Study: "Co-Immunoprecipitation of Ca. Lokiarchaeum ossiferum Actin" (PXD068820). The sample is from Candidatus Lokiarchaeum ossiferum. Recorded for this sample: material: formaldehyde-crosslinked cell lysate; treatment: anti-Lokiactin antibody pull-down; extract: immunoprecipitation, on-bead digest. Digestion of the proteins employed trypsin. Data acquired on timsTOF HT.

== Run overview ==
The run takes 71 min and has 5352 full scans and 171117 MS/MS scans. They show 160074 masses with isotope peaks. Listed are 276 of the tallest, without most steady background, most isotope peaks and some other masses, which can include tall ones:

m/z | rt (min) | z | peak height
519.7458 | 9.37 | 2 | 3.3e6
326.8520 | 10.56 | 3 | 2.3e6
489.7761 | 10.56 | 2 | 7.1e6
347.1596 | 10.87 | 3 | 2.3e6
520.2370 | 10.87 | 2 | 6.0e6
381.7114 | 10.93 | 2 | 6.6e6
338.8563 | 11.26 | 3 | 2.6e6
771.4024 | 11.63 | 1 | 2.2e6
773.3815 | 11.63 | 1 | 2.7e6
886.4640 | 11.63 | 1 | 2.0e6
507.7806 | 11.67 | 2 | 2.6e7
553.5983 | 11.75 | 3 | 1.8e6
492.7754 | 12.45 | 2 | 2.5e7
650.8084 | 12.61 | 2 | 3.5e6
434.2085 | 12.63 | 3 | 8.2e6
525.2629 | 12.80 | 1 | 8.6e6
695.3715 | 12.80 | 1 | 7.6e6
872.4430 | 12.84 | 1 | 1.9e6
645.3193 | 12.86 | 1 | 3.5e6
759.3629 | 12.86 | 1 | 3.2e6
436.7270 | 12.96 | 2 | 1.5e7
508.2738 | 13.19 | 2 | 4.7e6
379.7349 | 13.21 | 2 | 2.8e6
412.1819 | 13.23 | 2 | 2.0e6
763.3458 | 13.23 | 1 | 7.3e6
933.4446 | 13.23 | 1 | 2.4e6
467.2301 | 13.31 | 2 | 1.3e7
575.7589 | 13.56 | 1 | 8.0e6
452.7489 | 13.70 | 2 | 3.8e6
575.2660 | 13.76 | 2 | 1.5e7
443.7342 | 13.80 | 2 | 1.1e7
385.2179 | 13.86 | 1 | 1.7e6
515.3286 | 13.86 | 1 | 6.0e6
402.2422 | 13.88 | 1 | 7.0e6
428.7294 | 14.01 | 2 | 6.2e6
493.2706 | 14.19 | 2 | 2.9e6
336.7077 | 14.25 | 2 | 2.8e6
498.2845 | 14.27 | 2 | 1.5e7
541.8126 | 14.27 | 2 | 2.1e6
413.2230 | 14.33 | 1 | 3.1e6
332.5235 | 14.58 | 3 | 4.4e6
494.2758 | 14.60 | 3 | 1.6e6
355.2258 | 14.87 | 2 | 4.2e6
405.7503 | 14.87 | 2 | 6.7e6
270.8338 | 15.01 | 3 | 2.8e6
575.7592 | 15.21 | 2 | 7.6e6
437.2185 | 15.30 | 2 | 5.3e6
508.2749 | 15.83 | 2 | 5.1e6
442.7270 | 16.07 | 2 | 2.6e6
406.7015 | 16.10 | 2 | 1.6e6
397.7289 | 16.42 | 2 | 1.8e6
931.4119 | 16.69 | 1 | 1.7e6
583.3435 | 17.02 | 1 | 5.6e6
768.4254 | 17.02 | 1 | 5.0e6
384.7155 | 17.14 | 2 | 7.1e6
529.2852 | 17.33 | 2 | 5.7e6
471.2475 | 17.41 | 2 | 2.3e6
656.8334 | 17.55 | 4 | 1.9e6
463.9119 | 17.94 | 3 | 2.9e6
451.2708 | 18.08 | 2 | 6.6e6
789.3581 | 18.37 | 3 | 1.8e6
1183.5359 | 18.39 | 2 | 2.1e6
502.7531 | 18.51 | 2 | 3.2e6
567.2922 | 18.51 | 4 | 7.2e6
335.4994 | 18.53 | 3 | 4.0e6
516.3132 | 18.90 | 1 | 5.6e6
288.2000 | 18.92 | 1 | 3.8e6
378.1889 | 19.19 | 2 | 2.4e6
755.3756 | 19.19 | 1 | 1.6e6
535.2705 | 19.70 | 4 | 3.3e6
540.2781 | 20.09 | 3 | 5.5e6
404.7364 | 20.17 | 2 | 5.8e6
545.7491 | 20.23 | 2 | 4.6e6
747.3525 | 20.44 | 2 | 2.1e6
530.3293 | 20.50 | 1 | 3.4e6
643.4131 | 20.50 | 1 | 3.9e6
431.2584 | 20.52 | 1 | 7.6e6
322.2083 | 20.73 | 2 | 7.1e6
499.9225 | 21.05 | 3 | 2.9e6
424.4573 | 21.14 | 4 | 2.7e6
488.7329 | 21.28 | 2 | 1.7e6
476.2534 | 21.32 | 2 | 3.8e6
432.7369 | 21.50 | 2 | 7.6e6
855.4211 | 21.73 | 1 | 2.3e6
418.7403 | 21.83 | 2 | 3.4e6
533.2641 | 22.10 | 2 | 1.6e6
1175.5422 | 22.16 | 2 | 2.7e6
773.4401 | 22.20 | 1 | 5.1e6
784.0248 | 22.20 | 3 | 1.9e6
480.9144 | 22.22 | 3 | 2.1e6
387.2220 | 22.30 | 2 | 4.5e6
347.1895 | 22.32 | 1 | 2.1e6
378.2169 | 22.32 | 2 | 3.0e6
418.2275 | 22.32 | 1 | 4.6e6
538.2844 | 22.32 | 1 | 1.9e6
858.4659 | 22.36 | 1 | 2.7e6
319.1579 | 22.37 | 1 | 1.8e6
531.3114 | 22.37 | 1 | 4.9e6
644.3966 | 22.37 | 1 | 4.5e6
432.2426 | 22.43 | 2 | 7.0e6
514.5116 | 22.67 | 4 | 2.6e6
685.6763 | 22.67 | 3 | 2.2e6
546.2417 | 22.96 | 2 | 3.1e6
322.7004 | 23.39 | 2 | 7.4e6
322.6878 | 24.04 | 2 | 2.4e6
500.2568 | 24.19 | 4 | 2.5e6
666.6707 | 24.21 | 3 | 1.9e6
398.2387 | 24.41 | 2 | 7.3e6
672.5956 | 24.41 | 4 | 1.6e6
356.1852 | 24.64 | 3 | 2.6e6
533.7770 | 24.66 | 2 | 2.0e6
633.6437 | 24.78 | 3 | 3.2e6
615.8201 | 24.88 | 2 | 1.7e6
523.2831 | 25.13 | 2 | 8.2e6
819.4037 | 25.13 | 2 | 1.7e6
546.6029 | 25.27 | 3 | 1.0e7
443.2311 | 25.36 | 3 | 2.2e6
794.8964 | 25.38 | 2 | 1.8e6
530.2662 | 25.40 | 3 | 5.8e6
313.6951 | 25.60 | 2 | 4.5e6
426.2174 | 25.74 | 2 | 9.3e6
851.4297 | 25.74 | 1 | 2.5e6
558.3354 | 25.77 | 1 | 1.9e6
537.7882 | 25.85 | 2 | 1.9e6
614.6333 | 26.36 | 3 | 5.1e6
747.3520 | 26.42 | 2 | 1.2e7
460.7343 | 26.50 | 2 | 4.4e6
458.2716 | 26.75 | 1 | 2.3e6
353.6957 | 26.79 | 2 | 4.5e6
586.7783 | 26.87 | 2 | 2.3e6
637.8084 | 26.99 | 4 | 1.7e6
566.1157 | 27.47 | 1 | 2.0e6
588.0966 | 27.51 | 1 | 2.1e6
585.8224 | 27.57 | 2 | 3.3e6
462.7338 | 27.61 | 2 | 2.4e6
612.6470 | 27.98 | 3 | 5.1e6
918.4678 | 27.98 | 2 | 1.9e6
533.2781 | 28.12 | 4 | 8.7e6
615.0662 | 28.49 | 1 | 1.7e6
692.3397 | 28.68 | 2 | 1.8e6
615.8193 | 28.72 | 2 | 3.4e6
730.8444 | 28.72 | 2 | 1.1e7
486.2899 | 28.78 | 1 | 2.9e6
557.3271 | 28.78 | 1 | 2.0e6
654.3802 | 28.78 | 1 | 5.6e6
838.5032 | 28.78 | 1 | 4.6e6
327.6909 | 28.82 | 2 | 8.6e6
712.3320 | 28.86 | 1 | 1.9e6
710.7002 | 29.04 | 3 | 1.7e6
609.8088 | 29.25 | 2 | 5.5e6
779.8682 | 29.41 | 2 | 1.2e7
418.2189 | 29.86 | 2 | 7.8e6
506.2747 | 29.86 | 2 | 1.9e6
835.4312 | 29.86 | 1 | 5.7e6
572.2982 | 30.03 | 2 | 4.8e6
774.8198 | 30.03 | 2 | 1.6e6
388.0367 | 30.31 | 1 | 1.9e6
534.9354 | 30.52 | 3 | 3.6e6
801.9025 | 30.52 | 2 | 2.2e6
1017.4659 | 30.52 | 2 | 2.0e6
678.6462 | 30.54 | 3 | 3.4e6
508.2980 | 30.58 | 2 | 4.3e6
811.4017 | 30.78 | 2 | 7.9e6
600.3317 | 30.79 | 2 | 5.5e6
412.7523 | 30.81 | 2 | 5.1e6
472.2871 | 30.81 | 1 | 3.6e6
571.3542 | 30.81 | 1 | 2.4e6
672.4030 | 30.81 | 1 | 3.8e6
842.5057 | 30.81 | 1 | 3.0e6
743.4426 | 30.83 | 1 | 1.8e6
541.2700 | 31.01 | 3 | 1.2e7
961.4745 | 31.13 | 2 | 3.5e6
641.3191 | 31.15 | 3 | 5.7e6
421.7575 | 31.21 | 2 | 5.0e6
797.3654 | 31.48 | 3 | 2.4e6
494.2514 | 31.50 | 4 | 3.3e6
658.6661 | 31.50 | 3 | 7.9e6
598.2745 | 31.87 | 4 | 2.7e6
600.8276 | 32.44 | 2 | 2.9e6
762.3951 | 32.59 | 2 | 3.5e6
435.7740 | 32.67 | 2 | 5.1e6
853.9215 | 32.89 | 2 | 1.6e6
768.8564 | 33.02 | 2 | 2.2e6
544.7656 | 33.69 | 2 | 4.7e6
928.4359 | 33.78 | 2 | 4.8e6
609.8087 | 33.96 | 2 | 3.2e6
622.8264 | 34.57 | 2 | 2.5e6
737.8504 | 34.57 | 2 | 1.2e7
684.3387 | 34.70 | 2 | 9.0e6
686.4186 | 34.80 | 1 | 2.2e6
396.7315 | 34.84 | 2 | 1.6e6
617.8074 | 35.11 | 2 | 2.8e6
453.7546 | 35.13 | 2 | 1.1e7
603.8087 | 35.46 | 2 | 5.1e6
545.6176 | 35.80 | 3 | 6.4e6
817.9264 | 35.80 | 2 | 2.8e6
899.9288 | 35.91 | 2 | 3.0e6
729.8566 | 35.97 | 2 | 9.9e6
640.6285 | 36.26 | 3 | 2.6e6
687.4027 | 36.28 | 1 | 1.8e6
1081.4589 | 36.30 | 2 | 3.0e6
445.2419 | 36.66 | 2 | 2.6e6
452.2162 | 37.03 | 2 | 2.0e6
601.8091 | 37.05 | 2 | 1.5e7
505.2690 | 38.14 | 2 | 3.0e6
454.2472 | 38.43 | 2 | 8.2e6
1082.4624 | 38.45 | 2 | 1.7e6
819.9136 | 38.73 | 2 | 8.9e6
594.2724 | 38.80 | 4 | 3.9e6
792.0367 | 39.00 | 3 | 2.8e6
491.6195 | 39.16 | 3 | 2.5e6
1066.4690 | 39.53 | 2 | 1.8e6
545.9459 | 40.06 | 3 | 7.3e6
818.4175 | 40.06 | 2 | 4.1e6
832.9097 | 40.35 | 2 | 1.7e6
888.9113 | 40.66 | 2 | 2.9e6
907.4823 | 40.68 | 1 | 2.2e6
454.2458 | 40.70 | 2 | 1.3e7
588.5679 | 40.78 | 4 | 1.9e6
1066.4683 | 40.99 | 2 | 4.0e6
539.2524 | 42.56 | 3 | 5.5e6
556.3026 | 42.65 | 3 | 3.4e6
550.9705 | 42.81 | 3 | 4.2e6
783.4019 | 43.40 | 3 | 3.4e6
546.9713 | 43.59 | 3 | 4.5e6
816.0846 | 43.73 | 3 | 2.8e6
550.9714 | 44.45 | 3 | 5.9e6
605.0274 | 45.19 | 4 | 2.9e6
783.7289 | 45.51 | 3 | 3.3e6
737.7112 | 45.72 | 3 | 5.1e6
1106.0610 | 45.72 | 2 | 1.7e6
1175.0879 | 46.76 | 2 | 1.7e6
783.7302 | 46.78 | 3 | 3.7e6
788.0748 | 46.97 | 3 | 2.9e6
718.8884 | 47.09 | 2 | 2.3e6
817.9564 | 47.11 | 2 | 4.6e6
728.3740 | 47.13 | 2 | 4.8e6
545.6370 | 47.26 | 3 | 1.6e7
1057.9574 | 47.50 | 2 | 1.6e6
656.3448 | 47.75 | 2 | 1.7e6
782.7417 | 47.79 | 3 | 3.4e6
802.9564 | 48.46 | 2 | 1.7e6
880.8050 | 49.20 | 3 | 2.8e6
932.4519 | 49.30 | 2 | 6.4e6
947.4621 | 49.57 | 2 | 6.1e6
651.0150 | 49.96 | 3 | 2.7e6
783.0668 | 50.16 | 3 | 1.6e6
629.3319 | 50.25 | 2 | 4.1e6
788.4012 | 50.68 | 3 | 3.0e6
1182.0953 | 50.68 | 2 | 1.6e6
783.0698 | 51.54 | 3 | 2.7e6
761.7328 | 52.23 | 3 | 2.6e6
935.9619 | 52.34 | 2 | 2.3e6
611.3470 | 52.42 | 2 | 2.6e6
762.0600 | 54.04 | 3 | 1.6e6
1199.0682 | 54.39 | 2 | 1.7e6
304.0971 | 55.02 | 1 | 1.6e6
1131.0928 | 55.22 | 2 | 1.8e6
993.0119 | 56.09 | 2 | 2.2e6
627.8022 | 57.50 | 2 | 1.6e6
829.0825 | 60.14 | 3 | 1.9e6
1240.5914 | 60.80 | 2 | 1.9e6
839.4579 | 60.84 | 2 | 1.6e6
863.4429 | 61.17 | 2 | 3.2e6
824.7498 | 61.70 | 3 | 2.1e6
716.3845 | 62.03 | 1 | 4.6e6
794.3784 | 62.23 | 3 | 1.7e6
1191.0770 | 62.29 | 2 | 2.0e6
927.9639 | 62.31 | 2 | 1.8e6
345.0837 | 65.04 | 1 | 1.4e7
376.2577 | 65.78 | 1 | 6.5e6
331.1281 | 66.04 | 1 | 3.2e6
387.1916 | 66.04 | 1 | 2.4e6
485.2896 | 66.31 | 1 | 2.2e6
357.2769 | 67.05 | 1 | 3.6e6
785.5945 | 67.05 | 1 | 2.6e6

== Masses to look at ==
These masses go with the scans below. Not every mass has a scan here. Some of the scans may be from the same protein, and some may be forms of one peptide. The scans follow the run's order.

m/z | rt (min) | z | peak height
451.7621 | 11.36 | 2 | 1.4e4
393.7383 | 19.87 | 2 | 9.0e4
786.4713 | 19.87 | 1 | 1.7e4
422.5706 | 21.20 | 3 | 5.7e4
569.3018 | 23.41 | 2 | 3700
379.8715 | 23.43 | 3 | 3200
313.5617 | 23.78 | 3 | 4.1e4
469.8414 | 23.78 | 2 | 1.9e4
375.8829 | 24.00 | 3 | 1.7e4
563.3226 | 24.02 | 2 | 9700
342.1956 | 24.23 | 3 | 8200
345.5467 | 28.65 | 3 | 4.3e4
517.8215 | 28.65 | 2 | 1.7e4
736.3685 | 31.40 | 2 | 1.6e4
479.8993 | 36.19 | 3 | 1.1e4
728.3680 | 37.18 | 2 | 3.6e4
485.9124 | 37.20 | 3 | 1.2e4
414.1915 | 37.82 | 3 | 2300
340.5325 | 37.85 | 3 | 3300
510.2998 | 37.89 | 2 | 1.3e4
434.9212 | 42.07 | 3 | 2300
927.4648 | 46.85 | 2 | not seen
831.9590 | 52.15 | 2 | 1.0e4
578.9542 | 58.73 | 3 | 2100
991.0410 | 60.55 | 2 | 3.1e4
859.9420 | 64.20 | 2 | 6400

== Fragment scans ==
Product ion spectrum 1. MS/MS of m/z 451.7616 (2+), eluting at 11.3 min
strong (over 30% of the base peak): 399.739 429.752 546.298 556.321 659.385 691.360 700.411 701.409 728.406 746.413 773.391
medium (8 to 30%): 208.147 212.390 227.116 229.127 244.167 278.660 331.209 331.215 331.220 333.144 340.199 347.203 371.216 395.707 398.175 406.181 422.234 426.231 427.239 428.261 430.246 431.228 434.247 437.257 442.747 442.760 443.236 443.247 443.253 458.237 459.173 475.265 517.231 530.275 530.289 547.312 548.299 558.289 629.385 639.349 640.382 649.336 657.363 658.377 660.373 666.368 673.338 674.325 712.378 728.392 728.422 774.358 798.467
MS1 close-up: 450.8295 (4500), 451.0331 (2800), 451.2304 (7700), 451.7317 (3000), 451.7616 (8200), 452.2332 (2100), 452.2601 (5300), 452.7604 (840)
Explained peaks: 347.203 = y3; 475.265 = y4; 546.298 = y5; 659.385 = y6; 428.261 = b4; 556.321 = b5; 278.660 = b5^2; 657.363 = b6; 728.406 = b7; 229.127 = y2-17; 458.237 = y4-17; 798.467 = y7-17; 399.739 = y7-17^2; 227.116 = b2-17; 340.199 = b3-17; 639.349 = b6-18; 700.411 = a7; 442.760 = prec-18^2; 443.247 = prec-17^2
Peptide matches:
1) SRLAQTAR | near certain
Protein: Acetate--CoA ligase [ADP-forming] I (NEF87_001703, A0ABY6HPG9)

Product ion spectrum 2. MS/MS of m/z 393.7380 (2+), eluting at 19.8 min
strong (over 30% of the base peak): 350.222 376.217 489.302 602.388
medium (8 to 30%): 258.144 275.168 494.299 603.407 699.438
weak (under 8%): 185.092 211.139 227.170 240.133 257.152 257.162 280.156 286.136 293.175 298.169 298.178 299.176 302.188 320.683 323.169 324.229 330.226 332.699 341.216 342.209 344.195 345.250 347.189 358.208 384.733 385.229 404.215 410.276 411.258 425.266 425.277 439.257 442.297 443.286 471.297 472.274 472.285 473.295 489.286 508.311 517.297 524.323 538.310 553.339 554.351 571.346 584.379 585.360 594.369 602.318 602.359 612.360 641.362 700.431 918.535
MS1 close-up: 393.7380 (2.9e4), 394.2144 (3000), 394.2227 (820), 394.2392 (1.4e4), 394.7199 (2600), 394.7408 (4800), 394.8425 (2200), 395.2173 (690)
Explained peaks: 275.168 = y2; 376.217 = y3; 489.302 = y4; 602.388 = y5; 699.438 = y6; 350.222 = y6^2; 185.092 = b2; 298.178 = b3; 411.258 = b4; 257.162 = y2-18; 258.144 = y2-17; 358.208 = y3-18; 471.297 = y4-18; 472.274 = y4-17; 584.379 = y5-18; 585.360 = y5-17; 341.216 = y6-18^2; 494.299 = b5-18; 384.733 = prec-18^2; 385.229 = prec-17^2; 324.229 = PII internal; 425.277 = PIIT internal
Peptide matches:
1) SPIITQK | near certain
Protein: Acetate--CoA ligase [ADP-forming] I (NEF87_001703, A0ABY6HPG9)

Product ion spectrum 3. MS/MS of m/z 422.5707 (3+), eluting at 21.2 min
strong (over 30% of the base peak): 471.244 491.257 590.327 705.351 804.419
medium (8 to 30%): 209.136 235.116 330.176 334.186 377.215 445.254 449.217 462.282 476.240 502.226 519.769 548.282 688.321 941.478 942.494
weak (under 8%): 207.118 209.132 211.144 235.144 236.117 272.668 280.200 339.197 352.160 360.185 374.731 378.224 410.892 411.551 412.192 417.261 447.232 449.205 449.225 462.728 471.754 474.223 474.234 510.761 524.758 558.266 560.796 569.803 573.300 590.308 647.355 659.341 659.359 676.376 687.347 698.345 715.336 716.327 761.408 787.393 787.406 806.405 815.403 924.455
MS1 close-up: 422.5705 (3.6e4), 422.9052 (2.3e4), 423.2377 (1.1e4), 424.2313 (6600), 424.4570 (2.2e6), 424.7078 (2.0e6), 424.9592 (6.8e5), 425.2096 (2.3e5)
Explained peaks: 377.215 = y3; 491.257 = y4; 590.327 = y5; 705.351 = y6; 804.419 = y7; 941.478 = y8; 471.244 = y8^2; 519.769 = y9^2; 462.282 = b4; 676.376 = b6; 360.185 = y3-17; 474.234 = y4-17; 573.300 = y5-17; 687.347 = y6-18; 688.321 = y6-17; 787.393 = y7-17; 924.455 = y8-17; 462.728 = y8-17^2; 510.761 = y9-18^2; 560.796 = y10-17^2; 211.144 = b2-17; 272.668 = b5-17^2; 330.176 = b6-17^2; 334.186 = VPH internal; 352.160 = HVD internal; 449.217 = PHVD internal; 548.282 = PHVDV internal
Peptide matches:
1) KVPHVDVNTTR | near certain
Protein: Acetate--CoA ligase [ADP-forming] I (NEF87_001703, A0ABY6HPG9)

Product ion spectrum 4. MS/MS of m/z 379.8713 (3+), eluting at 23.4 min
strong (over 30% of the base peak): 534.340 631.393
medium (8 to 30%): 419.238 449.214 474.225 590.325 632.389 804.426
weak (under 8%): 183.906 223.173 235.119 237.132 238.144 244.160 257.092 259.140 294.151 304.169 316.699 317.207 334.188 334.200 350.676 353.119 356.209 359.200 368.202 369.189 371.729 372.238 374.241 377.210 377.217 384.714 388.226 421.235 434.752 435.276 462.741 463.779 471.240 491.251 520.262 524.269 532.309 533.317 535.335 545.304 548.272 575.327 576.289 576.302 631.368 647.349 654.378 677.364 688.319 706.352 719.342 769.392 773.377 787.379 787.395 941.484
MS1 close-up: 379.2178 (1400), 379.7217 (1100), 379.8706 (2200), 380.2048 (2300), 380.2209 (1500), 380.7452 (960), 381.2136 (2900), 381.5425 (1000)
Against scan 3, this peptide measures about 128.10 Da lighter. Shared peaks include that scan's y3, y4, y5, y7, y8 and y8^2. Moved by the same mass: scan 3's b4 to 334.188 (b3 here), b6 to 548.272 (b5 here).
Explained peaks: 377.217 = y3; 491.251 = y4; 590.325 = y5; 804.426 = y7; 941.484 = y8; 471.240 = y8^2; 334.188 = b3; 548.272 = b5; 647.349 = b6; 259.140 = y2-17; 359.200 = y3-18; 474.225 = y4-17; 688.319 = y6-17; 787.395 = y7-17
Peptide matches:
1) VPHVDVNTTR | near certain
Protein: Acetate--CoA ligase [ADP-forming] I (NEF87_001703, A0ABY6HPG9)

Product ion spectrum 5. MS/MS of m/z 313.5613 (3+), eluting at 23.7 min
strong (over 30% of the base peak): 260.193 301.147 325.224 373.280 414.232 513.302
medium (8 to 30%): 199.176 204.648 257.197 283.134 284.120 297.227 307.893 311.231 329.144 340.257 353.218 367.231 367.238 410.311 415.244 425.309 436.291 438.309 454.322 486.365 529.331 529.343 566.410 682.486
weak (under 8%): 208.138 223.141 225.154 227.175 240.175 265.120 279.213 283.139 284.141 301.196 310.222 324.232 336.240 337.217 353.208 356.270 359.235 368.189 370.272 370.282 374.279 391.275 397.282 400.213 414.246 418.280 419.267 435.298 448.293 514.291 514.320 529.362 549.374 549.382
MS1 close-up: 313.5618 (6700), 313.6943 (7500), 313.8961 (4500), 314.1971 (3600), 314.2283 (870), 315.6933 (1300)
Explained peaks: 260.193 = y2; 373.280 = y3; 486.365 = y4; 682.486 = y6; 257.197 = b2; 397.282 = y7-17^2; 336.240 = b3-18; 436.291 = b4-17; 549.374 = b5-17; 325.224 = KPV internal; 340.257 = ILL internal; 438.309 = KPVI internal
Peptide matches:
1) KKPVILLK | very likely
Protein: Acetate--CoA ligase [ADP-forming] I (NEF87_001703, A0ABY6HPG9)

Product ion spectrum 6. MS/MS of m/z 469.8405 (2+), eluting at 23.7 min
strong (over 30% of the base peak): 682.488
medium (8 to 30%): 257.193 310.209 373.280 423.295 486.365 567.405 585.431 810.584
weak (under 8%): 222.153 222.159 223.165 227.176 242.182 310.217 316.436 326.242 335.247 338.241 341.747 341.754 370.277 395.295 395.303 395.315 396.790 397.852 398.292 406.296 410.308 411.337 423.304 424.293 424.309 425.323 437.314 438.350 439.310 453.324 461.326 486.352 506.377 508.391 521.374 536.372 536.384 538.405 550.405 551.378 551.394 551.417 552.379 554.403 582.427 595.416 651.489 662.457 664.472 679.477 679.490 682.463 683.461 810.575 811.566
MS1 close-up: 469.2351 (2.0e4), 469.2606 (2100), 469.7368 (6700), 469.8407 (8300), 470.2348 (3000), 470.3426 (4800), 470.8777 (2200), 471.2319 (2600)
Same neutral mass as scan 5, in a different charge state and at about the same time. The peaks in common include that scan's b2, y3, y4 and y6.
Explained peaks: 373.280 = y3; 486.365 = y4; 585.431 = y5; 682.488 = y6; 341.747 = y6^2; 810.584 = y7; 257.193 = b2; 453.324 = b4; 679.490 = b6; 396.790 = b7^2; 662.457 = b6-17; 425.323 = a4; 651.489 = a6; 461.326 = prec-17^2; 227.176 = IL internal; 326.242 = VIL internal; 423.295 = PVIL internal; 536.384 = PVILL internal
Peptide matches:
1) KKPVILLK | near certain
Protein: Acetate--CoA ligase [ADP-forming] I (NEF87_001703, A0ABY6HPG9)

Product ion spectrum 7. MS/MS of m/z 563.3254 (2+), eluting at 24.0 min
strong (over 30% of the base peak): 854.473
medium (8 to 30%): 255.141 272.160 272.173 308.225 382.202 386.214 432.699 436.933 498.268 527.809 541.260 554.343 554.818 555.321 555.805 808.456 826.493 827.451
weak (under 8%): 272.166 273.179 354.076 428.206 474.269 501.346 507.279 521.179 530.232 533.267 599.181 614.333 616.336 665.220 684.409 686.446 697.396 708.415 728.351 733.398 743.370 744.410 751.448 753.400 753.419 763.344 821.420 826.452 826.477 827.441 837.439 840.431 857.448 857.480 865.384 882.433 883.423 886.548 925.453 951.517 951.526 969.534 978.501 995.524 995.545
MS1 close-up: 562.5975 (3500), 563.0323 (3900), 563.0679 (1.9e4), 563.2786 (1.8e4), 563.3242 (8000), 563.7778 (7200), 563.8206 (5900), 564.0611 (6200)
Explained peaks: 272.173 = y2; 614.333 = y5; 854.473 = b8; 951.526 = b9; 255.141 = y2-17; 753.400 = y7-17; 882.433 = y8-17; 995.524 = y9-17; 498.268 = y9-17^2; 708.415 = b7-17; 837.439 = b8-17; 826.477 = a8; 554.818 = prec-17^2
Peptide matches:
1) ILEGVRGEPR | very likely
Protein: Acetate--CoA ligase [ADP-forming] I (NEF87_001703, A0ABY6HPG9)

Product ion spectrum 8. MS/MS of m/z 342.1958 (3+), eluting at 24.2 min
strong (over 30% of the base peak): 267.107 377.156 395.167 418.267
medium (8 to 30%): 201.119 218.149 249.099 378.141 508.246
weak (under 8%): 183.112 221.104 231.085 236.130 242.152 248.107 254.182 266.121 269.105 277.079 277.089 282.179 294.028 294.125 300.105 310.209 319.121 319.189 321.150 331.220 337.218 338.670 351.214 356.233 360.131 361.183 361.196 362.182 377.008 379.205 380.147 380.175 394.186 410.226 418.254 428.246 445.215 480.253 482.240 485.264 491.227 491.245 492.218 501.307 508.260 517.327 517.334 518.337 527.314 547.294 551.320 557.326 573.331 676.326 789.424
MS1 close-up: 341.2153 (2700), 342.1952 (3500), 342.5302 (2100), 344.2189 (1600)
Explained peaks: 218.149 = y2; 418.267 = y4; 517.334 = y5; 267.107 = b2; 395.167 = b3; 508.246 = b4; 249.099 = b2-18; 377.156 = b3-18; 378.141 = b3-17; 491.227 = b4-17; 338.670 = b6-18^2; 789.424 = b7-18; 480.253 = a4; 379.205 = HQI internal; 428.246 = QIVS internal
Peptide matches:
1) EHQIVSIAK | very likely
Protein: Acetate--CoA ligase [ADP-forming] I (NEF87_001703, A0ABY6HPG9)

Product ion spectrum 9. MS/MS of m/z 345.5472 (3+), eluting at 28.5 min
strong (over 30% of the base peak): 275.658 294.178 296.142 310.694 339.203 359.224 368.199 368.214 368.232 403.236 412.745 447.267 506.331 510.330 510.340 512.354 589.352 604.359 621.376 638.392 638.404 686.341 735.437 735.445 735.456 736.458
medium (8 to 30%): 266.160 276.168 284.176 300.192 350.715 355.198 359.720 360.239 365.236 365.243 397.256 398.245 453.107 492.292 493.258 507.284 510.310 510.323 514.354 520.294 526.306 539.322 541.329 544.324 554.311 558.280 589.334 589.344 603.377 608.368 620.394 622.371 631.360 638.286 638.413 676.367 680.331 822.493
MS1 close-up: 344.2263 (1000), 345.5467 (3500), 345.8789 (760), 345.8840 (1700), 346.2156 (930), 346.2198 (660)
Explained peaks: 284.176 = y2; 397.256 = y3; 510.340 = y4; 638.404 = y5; 735.456 = y6; 368.232 = y6^2; 822.493 = y7; 300.192 = b3; 638.392 = b6; 621.376 = y5-17; 359.720 = y6-17^2; 403.236 = y7-17^2; 507.284 = b5-18; 339.203 = PQI internal; 589.352 = PQIIH internal
Peptide matches:
1) IVSPQIIHK | near certain
Protein: Acetate--CoA ligase [ADP-forming] I (NEF87_001703, A0ABY6HPG9)

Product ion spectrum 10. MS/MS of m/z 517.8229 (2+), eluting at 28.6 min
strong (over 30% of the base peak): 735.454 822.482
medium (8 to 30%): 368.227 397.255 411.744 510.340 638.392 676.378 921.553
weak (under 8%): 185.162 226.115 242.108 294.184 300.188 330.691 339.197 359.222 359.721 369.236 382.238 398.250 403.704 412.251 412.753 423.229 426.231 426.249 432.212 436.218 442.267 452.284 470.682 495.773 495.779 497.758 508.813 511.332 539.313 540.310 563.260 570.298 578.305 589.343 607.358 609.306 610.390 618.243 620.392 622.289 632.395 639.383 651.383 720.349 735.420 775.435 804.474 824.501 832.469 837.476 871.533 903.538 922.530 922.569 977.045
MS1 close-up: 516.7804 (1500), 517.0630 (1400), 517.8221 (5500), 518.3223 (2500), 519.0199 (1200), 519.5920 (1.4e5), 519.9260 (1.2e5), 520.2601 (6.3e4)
The same neutral mass as scan 9, in a different charge state and at about the same time. The peaks in common include scan 9's b3, b6, y3, y4, y6, y6^2 and y7.
Explained peaks: 397.255 = y3; 510.340 = y4; 735.454 = y6; 368.227 = y6^2; 822.482 = y7; 411.744 = y7^2; 921.553 = y8; 300.188 = b3; 638.392 = b6; 359.721 = y6-17^2; 804.474 = y7-18; 903.538 = y8-18; 185.162 = a2; 610.390 = a6; 508.813 = prec-18^2; 426.231 = SPQI internal; 452.284 = PQII internal; 589.343 = PQIIH internal
Peptide matches:
1) IVSPQIIHK | near certain
Protein: Acetate--CoA ligase [ADP-forming] I (NEF87_001703, A0ABY6HPG9)

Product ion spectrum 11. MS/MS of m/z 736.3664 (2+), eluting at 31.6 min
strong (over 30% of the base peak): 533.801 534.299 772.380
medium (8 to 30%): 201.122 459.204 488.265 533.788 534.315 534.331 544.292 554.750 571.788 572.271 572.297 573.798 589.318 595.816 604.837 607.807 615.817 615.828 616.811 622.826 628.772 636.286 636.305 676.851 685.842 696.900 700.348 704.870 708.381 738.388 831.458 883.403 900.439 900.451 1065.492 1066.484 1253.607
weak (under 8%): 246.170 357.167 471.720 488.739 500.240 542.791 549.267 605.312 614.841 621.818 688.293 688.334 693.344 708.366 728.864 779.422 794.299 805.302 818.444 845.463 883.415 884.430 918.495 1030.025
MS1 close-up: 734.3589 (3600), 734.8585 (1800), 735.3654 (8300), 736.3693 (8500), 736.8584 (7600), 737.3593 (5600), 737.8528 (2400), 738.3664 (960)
Explained peaks: 772.380 = y6; 900.439 = y7; 571.788 = y9^2; 636.305 = y10^2; 685.842 = y11^2; 201.122 = b2; 459.204 = b4; 572.297 = b5; 700.348 = b6; 708.381 = y6-64; 883.415 = y7-17; 1253.607 = y10-18
Peptide matches:
1) TVEELQPM(+15.99)FHPK | very likely
Protein: Acetate--CoA ligase [ADP-forming] I (NEF87_001703, A0ABY6HPG9)

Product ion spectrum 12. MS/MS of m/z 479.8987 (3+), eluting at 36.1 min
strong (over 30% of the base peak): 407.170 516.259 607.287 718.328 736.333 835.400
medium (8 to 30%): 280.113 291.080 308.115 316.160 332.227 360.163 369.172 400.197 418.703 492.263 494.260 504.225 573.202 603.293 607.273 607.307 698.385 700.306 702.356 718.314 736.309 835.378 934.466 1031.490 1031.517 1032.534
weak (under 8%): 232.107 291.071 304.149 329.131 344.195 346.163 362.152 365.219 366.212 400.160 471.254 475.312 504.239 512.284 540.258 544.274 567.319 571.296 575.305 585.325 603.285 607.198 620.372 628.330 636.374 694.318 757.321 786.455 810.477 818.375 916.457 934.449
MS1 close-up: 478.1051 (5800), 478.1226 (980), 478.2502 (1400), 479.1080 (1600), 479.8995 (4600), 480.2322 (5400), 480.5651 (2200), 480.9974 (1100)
Explained peaks: 332.227 = y3; 492.263 = y4; 607.287 = y5; 304.149 = y5^2; 736.333 = y6; 835.400 = y7; 934.466 = y8; 1031.517 = y9; 516.259 = y9^2; 407.170 = b3; 504.225 = b4; 603.293 = b5; 702.356 = b6; 718.314 = y6-18; 818.375 = y7-17; 916.457 = y8-18; 280.113 = a2
Peptide matches:
1) FC(+57.02)VPVVEDC(+57.02)GKK | near certain
Protein: Acetate--CoA ligase [ADP-forming] I (NEF87_001703, A0ABY6HPG9)

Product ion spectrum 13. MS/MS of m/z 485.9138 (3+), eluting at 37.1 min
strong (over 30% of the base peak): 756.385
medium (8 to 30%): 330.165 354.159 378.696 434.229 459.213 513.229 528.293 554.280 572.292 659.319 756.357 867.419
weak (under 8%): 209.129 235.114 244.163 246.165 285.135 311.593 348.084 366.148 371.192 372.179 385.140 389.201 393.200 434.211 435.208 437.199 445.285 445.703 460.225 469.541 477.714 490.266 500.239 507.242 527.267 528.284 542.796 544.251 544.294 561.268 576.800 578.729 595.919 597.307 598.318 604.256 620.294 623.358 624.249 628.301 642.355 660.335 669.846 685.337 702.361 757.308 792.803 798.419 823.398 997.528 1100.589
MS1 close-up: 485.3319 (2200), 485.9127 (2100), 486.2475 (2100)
Relative to scan 11, the neutral mass is about 16.00 Da lighter. Recurring here: that scan's b4 and b5. Moved by the same mass, divided by the ion's charge: that scan's y6 to 756.385, y10^2 to 628.301.
Explained peaks: 244.163 = y2; 528.293 = y4; 756.385 = y6; 378.696 = y6^2; 997.528 = y8; 628.301 = y10^2; 330.165 = b3; 459.213 = b4; 572.292 = b5; 867.419 = y7-17; 434.211 = y7-17^2; 554.280 = b5-18; 544.294 = a5; 371.192 = ELQ internal; 513.229 = PMFH internal
Peptide matches:
1) TVEELQPMFHPK | near certain
Protein: Acetate--CoA ligase [ADP-forming] I (NEF87_001703, A0ABY6HPG9)

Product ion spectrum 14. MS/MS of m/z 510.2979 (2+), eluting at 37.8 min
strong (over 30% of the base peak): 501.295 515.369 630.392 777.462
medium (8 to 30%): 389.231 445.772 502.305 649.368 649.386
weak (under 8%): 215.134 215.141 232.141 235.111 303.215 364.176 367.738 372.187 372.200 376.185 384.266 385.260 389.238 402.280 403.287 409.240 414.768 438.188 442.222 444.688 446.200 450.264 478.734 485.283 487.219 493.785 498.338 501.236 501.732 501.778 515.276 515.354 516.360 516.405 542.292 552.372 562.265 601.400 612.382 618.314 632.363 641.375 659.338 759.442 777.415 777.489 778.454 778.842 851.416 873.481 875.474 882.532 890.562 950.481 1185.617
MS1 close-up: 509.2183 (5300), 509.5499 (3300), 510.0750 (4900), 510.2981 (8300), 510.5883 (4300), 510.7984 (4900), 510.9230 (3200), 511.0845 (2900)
Explained peaks: 303.215 = y2; 402.280 = y3; 515.369 = y4; 630.392 = y5; 777.462 = y6; 389.238 = y6^2; 890.562 = y7; 445.772 = y7^2; 618.314 = b5; 873.481 = b7; 385.260 = y3-17; 498.338 = y4-17; 612.382 = y5-18; 759.442 = y6-18; 372.187 = b3-18; 487.219 = b4-18; 215.141 = a2; 501.295 = prec-18^2; 501.778 = prec-17^2; 376.185 = IFD internal
Peptide matches:
1) EIFDIVRK | near certain
Protein: Acetate--CoA ligase [ADP-forming] I (NEF87_001703, A0ABY6HPG9)

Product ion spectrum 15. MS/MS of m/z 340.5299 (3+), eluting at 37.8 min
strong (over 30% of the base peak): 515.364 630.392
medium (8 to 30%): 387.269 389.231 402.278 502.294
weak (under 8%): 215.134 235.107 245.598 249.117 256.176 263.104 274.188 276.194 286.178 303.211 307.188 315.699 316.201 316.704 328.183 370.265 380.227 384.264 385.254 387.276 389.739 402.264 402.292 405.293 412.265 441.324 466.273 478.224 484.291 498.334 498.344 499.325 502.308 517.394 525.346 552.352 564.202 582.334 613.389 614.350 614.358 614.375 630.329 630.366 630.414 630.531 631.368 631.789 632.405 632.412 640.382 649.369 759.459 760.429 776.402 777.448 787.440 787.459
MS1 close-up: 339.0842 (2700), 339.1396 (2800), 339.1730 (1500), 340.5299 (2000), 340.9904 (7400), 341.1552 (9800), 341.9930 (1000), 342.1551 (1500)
The same neutral mass as scan 14, in a different charge state and at about the same time. Shared peaks include that scan's y2, y3, y4, y5, y6 and y6^2.
Explained peaks: 303.211 = y2; 402.278 = y3; 515.364 = y4; 630.392 = y5; 315.699 = y5^2; 777.448 = y6; 389.231 = y6^2; 385.254 = y3-17; 498.344 = y4-17; 307.188 = y5-17^2; 759.459 = y6-18; 760.429 = y6-17; 380.227 = y6-18^2; 215.134 = a2; 256.176 = VR internal; 328.183 = DIV internal
Peptide matches:
1) EIFDIVRK | very likely
Protein: Acetate--CoA ligase [ADP-forming] I (NEF87_001703, A0ABY6HPG9)

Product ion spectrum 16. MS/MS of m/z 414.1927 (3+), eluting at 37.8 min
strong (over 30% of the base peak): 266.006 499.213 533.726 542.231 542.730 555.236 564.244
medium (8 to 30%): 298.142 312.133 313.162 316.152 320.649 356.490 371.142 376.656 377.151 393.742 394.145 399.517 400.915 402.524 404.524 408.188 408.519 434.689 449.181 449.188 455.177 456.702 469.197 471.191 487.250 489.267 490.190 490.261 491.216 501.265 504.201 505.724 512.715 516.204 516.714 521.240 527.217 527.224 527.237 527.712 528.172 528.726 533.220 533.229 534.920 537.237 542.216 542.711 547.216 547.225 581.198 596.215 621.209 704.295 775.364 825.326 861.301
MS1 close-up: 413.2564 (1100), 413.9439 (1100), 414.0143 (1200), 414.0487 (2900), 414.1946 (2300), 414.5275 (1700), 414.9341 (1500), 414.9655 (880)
Explained peaks: none made
Peptide matches: unknown

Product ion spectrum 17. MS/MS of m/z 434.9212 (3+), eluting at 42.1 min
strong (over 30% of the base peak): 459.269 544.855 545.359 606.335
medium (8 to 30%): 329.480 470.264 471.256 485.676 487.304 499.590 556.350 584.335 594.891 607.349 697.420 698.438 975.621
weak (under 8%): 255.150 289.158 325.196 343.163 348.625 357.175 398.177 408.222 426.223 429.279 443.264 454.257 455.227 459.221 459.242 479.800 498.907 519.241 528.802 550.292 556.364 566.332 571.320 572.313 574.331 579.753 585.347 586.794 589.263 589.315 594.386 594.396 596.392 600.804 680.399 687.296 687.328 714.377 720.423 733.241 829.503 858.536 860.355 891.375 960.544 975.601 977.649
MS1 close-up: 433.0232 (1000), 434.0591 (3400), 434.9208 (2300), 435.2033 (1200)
Explained peaks: 289.158 = y2; 459.269 = y4; 606.335 = y5; 471.256 = b4; 584.335 = b5; 697.420 = b6; 589.315 = y5-17; 566.332 = b5-18; 680.399 = b6-17; 357.175 = NEL internal
Peptide matches:
1) KVNELIFGINR | near certain
Protein: Acetate--CoA ligase [ADP-forming] I (NEF87_001703, A0ABY6HPG9)

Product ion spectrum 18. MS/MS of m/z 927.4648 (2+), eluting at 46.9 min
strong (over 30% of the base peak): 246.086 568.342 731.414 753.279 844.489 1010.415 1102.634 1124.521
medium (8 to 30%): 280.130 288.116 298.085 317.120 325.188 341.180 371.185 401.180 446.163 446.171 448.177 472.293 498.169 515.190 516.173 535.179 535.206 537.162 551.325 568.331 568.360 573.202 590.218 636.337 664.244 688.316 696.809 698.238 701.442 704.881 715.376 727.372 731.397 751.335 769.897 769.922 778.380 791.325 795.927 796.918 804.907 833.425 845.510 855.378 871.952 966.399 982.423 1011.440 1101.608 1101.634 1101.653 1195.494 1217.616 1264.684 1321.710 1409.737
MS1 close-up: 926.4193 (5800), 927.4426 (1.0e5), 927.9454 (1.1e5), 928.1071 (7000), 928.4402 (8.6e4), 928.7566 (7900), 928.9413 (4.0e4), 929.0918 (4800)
Explained peaks: 568.342 = y5; 731.414 = y6; 844.489 = y7; 1101.634 = y10; 551.325 = y10^2; 1264.684 = y11; 1321.710 = y12; 704.881 = y13^2; 804.907 = y15^2; 246.086 = b2; 446.171 = b4; 590.218 = b6; 753.279 = b7; 1010.415 = b10; 341.180 = y3-17; 795.927 = y15-18^2; 515.190 = b5-18; 516.173 = b5-17; 573.202 = b6-17; 982.423 = a10; 288.116 = AES internal; 325.188 = PIN internal
Peptide matches:
1) NMAESGYSGIIYPINPK | near certain
Protein: Acetate--CoA ligase [ADP-forming] I (NEF87_001703, A0ABY6HPG9)

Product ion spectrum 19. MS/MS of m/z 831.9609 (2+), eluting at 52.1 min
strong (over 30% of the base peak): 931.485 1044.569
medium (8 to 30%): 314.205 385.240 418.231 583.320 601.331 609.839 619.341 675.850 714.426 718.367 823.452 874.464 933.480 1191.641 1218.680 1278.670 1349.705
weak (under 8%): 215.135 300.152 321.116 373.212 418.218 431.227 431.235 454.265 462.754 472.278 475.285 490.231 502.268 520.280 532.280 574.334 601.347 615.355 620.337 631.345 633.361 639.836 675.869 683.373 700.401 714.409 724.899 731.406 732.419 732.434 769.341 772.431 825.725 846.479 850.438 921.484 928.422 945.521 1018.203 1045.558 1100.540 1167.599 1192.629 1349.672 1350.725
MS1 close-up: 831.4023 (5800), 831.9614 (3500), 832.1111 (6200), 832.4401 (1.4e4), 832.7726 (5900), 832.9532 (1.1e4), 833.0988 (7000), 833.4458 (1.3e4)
Explained peaks: 418.231 = y4; 532.280 = y5; 631.345 = y6; 718.367 = y7; 874.464 = y9; 931.485 = y10; 1044.569 = y11; 1191.641 = y12; 1278.670 = y13; 639.836 = y13^2; 1349.705 = y14; 724.899 = y15^2; 215.135 = b2; 314.205 = b3; 385.240 = b4; 472.278 = b5; 619.341 = b6; 732.434 = b7; 846.479 = b9; 772.431 = y16-18^2; 454.265 = b5-18; 601.331 = b6-18; 714.426 = b7-18; 823.452 = prec-17^2
Peptide matches:
1) TLVASFIGGVSVNEAAK | near certain
Protein: Acetate--CoA ligase [ADP-forming] I (NEF87_001703, A0ABY6HPG9)

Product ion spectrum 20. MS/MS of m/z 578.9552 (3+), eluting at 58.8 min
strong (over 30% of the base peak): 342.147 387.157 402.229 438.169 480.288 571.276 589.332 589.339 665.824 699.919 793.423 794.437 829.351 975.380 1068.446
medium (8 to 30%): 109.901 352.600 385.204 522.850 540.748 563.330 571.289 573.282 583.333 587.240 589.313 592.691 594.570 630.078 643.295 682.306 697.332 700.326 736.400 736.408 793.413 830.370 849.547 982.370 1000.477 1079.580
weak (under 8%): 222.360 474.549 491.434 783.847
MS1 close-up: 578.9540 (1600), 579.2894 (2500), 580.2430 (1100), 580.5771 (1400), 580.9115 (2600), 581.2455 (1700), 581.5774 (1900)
Explained peaks: 589.339 = y5; 736.408 = y6; 793.423 = y7; 387.157 = b4; 571.276 = b6; 700.326 = b7; 829.351 = b8; 682.306 = b7-18; 573.282 = prec-17^3
Peptide matches:
1) DAAELAEEIGFPVVM(+15.99)K | very likely
Protein: Acetate--CoA ligase [ADP-forming] I (NEF87_001703, A0ABY6HPG9)

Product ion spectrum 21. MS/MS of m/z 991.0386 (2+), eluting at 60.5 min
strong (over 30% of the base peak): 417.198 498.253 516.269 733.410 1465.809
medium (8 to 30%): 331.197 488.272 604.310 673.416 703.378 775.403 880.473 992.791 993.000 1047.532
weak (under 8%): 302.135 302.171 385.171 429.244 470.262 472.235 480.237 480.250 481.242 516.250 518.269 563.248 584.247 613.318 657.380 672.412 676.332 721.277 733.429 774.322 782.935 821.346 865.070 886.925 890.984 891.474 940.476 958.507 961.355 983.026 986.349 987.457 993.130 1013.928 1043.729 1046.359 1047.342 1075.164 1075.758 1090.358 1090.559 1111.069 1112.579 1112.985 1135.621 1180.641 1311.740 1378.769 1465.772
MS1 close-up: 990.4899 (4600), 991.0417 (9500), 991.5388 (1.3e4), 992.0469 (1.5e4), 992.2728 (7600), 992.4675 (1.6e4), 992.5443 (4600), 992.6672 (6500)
Explained peaks: 331.197 = y3; 604.310 = y5; 703.378 = y6; 1311.740 = y12; 1465.809 = y14; 733.410 = y14^2; 782.935 = y15^2; 890.984 = y17^2; 302.171 = b3; 417.198 = b4; 516.269 = b5; 613.318 = b6; 880.473 = b9; 498.253 = b5-18; 1090.559 = b11-18; 488.272 = a5
Peptide matches:
1) SITDVPGPIDLAVVC(+57.02)IPSK | near certain
Protein: Acetate--CoA ligase [ADP-forming] I (NEF87_001703, A0ABY6HPG9)

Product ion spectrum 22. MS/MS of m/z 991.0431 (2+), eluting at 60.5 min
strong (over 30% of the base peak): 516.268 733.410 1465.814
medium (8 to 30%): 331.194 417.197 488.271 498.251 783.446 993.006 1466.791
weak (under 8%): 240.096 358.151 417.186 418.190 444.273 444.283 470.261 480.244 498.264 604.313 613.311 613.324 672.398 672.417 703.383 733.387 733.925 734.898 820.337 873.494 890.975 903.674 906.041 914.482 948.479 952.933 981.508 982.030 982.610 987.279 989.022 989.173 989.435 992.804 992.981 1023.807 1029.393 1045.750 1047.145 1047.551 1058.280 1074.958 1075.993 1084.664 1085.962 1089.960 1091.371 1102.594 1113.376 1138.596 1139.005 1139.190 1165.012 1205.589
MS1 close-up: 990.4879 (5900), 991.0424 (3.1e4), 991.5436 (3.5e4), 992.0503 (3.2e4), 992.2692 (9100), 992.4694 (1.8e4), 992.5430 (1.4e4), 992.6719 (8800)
The same precursor as scan 21 and at about the same time. The peaks in common include that scan's b5, b6, y3, y5, y6, y14, y14^2 and y17^2.
Explained peaks: 331.194 = y3; 444.283 = y4; 604.313 = y5; 703.383 = y6; 873.494 = y8; 1465.814 = y14; 733.410 = y14^2; 890.975 = y17^2; 417.197 = b4; 516.268 = b5; 613.324 = b6; 498.251 = b5-18; 488.271 = a5; 982.030 = prec-18^2; 480.244 = PGPID internal
Peptide matches:
1) SITDVPGPIDLAVVC(+57.02)IPSK | near certain
Protein: Acetate--CoA ligase [ADP-forming] I (NEF87_001703, A0ABY6HPG9)

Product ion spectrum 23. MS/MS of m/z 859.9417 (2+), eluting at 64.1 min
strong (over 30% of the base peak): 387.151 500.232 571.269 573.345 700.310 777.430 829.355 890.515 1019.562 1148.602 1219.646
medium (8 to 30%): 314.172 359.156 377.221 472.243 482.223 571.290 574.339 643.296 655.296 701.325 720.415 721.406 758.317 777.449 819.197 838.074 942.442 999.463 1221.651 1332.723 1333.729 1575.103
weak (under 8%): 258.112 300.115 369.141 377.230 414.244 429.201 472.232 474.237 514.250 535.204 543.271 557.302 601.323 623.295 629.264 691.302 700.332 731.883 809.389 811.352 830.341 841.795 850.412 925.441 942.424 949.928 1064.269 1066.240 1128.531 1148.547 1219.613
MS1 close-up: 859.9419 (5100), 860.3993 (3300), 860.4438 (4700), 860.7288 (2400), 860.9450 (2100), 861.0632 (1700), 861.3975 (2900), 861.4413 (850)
Relative to scan 20, this peptide measures about 15.97 Da lighter. Shared peaks include scan 20's b4, b6, b7 and b8. Moved by the same mass: that scan's y7 to 777.430.
Explained peaks: 377.221 = y3; 573.345 = y5; 720.415 = y6; 777.430 = y7; 890.515 = y8; 1019.562 = y9; 1148.602 = y10; 1219.646 = y11; 1332.723 = y12; 258.112 = b3; 387.151 = b4; 500.232 = b5; 571.269 = b6; 700.310 = b7; 829.355 = b8; 942.442 = b9; 999.463 = b10; 601.323 = y11-18^2; 369.141 = b4-18; 482.223 = b5-18; 811.352 = b8-18; 1128.531 = b11-18; 359.156 = a4; 472.243 = a5; 314.172 = AEL internal; 429.201 = EEIG internal
Peptide matches:
1) DAAELAEEIGFPVVMK | near certain
Protein: Acetate--CoA ligase [ADP-forming] I (NEF87_001703, A0ABY6HPG9)

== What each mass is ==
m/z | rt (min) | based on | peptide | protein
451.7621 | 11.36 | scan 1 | SRLAQTAR | Acetate--CoA ligase [ADP-forming] I (A0ABY6HPG9)
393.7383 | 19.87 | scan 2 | SPIITQK | Acetate--CoA ligase [ADP-forming] I (A0ABY6HPG9)
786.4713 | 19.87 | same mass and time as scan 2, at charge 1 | SPIITQK | Acetate--CoA ligase [ADP-forming] I (A0ABY6HPG9)
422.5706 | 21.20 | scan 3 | KVPHVDVNTTR | Acetate--CoA ligase [ADP-forming] I (A0ABY6HPG9)
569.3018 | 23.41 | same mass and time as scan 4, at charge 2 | VPHVDVNTTR | Acetate--CoA ligase [ADP-forming] I (A0ABY6HPG9)
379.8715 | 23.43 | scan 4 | VPHVDVNTTR | Acetate--CoA ligase [ADP-forming] I (A0ABY6HPG9)
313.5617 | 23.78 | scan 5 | KKPVILLK | Acetate--CoA ligase [ADP-forming] I (A0ABY6HPG9)
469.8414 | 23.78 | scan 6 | KKPVILLK | Acetate--CoA ligase [ADP-forming] I (A0ABY6HPG9)
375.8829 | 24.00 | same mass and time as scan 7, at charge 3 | ILEGVRGEPR | Acetate--CoA ligase [ADP-forming] I (A0ABY6HPG9)
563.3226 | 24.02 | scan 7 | ILEGVRGEPR | Acetate--CoA ligase [ADP-forming] I (A0ABY6HPG9)
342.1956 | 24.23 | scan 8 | EHQIVSIAK | Acetate--CoA ligase [ADP-forming] I (A0ABY6HPG9)
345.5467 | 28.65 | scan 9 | IVSPQIIHK | Acetate--CoA ligase [ADP-forming] I (A0ABY6HPG9)
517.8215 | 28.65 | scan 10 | IVSPQIIHK | Acetate--CoA ligase [ADP-forming] I (A0ABY6HPG9)
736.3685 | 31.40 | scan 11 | TVEELQPM(+15.99)FHPK | Acetate--CoA ligase [ADP-forming] I (A0ABY6HPG9)
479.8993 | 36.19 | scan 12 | FC(+57.02)VPVVEDC(+57.02)GKK | Acetate--CoA ligase [ADP-forming] I (A0ABY6HPG9)
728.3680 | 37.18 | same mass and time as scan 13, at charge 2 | TVEELQPMFHPK | Acetate--CoA ligase [ADP-forming] I (A0ABY6HPG9)
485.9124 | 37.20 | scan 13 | TVEELQPMFHPK | Acetate--CoA ligase [ADP-forming] I (A0ABY6HPG9)
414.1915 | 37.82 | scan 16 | no label | -
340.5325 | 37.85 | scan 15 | EIFDIVRK | Acetate--CoA ligase [ADP-forming] I (A0ABY6HPG9)
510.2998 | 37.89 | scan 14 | EIFDIVRK | Acetate--CoA ligase [ADP-forming] I (A0ABY6HPG9)
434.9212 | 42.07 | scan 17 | KVNELIFGINR | Acetate--CoA ligase [ADP-forming] I (A0ABY6HPG9)
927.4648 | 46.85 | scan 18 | NMAESGYSGIIYPINPK | Acetate--CoA ligase [ADP-forming] I (A0ABY6HPG9)
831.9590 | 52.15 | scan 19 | TLVASFIGGVSVNEAAK | Acetate--CoA ligase [ADP-forming] I (A0ABY6HPG9)
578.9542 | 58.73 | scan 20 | DAAELAEEIGFPVVM(+15.99)K | Acetate--CoA ligase [ADP-forming] I (A0ABY6HPG9)
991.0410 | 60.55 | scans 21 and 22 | SITDVPGPIDLAVVC(+57.02)IPSK | Acetate--CoA ligase [ADP-forming] I (A0ABY6HPG9)
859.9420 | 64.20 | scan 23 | DAAELAEEIGFPVVMK | Acetate--CoA ligase [ADP-forming] I (A0ABY6HPG9)

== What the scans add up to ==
- Scans 1, 2, 3, 4, 5, 6, 7, 8, 9, 10, 11, 12, 13, 14, 15, 17, 18, 19, 20, 21, 22 and 23: 16 peptides of Acetate--CoA ligase [ADP-forming] I (NEF87_001703, A0ABY6HPG9). These scans cover residues 5-16, 37-53, 65-95, 118-126, 235-242, 411-427, 459-476, 479-486, 511-543, 596-606 and 654-663 of its 714 residues.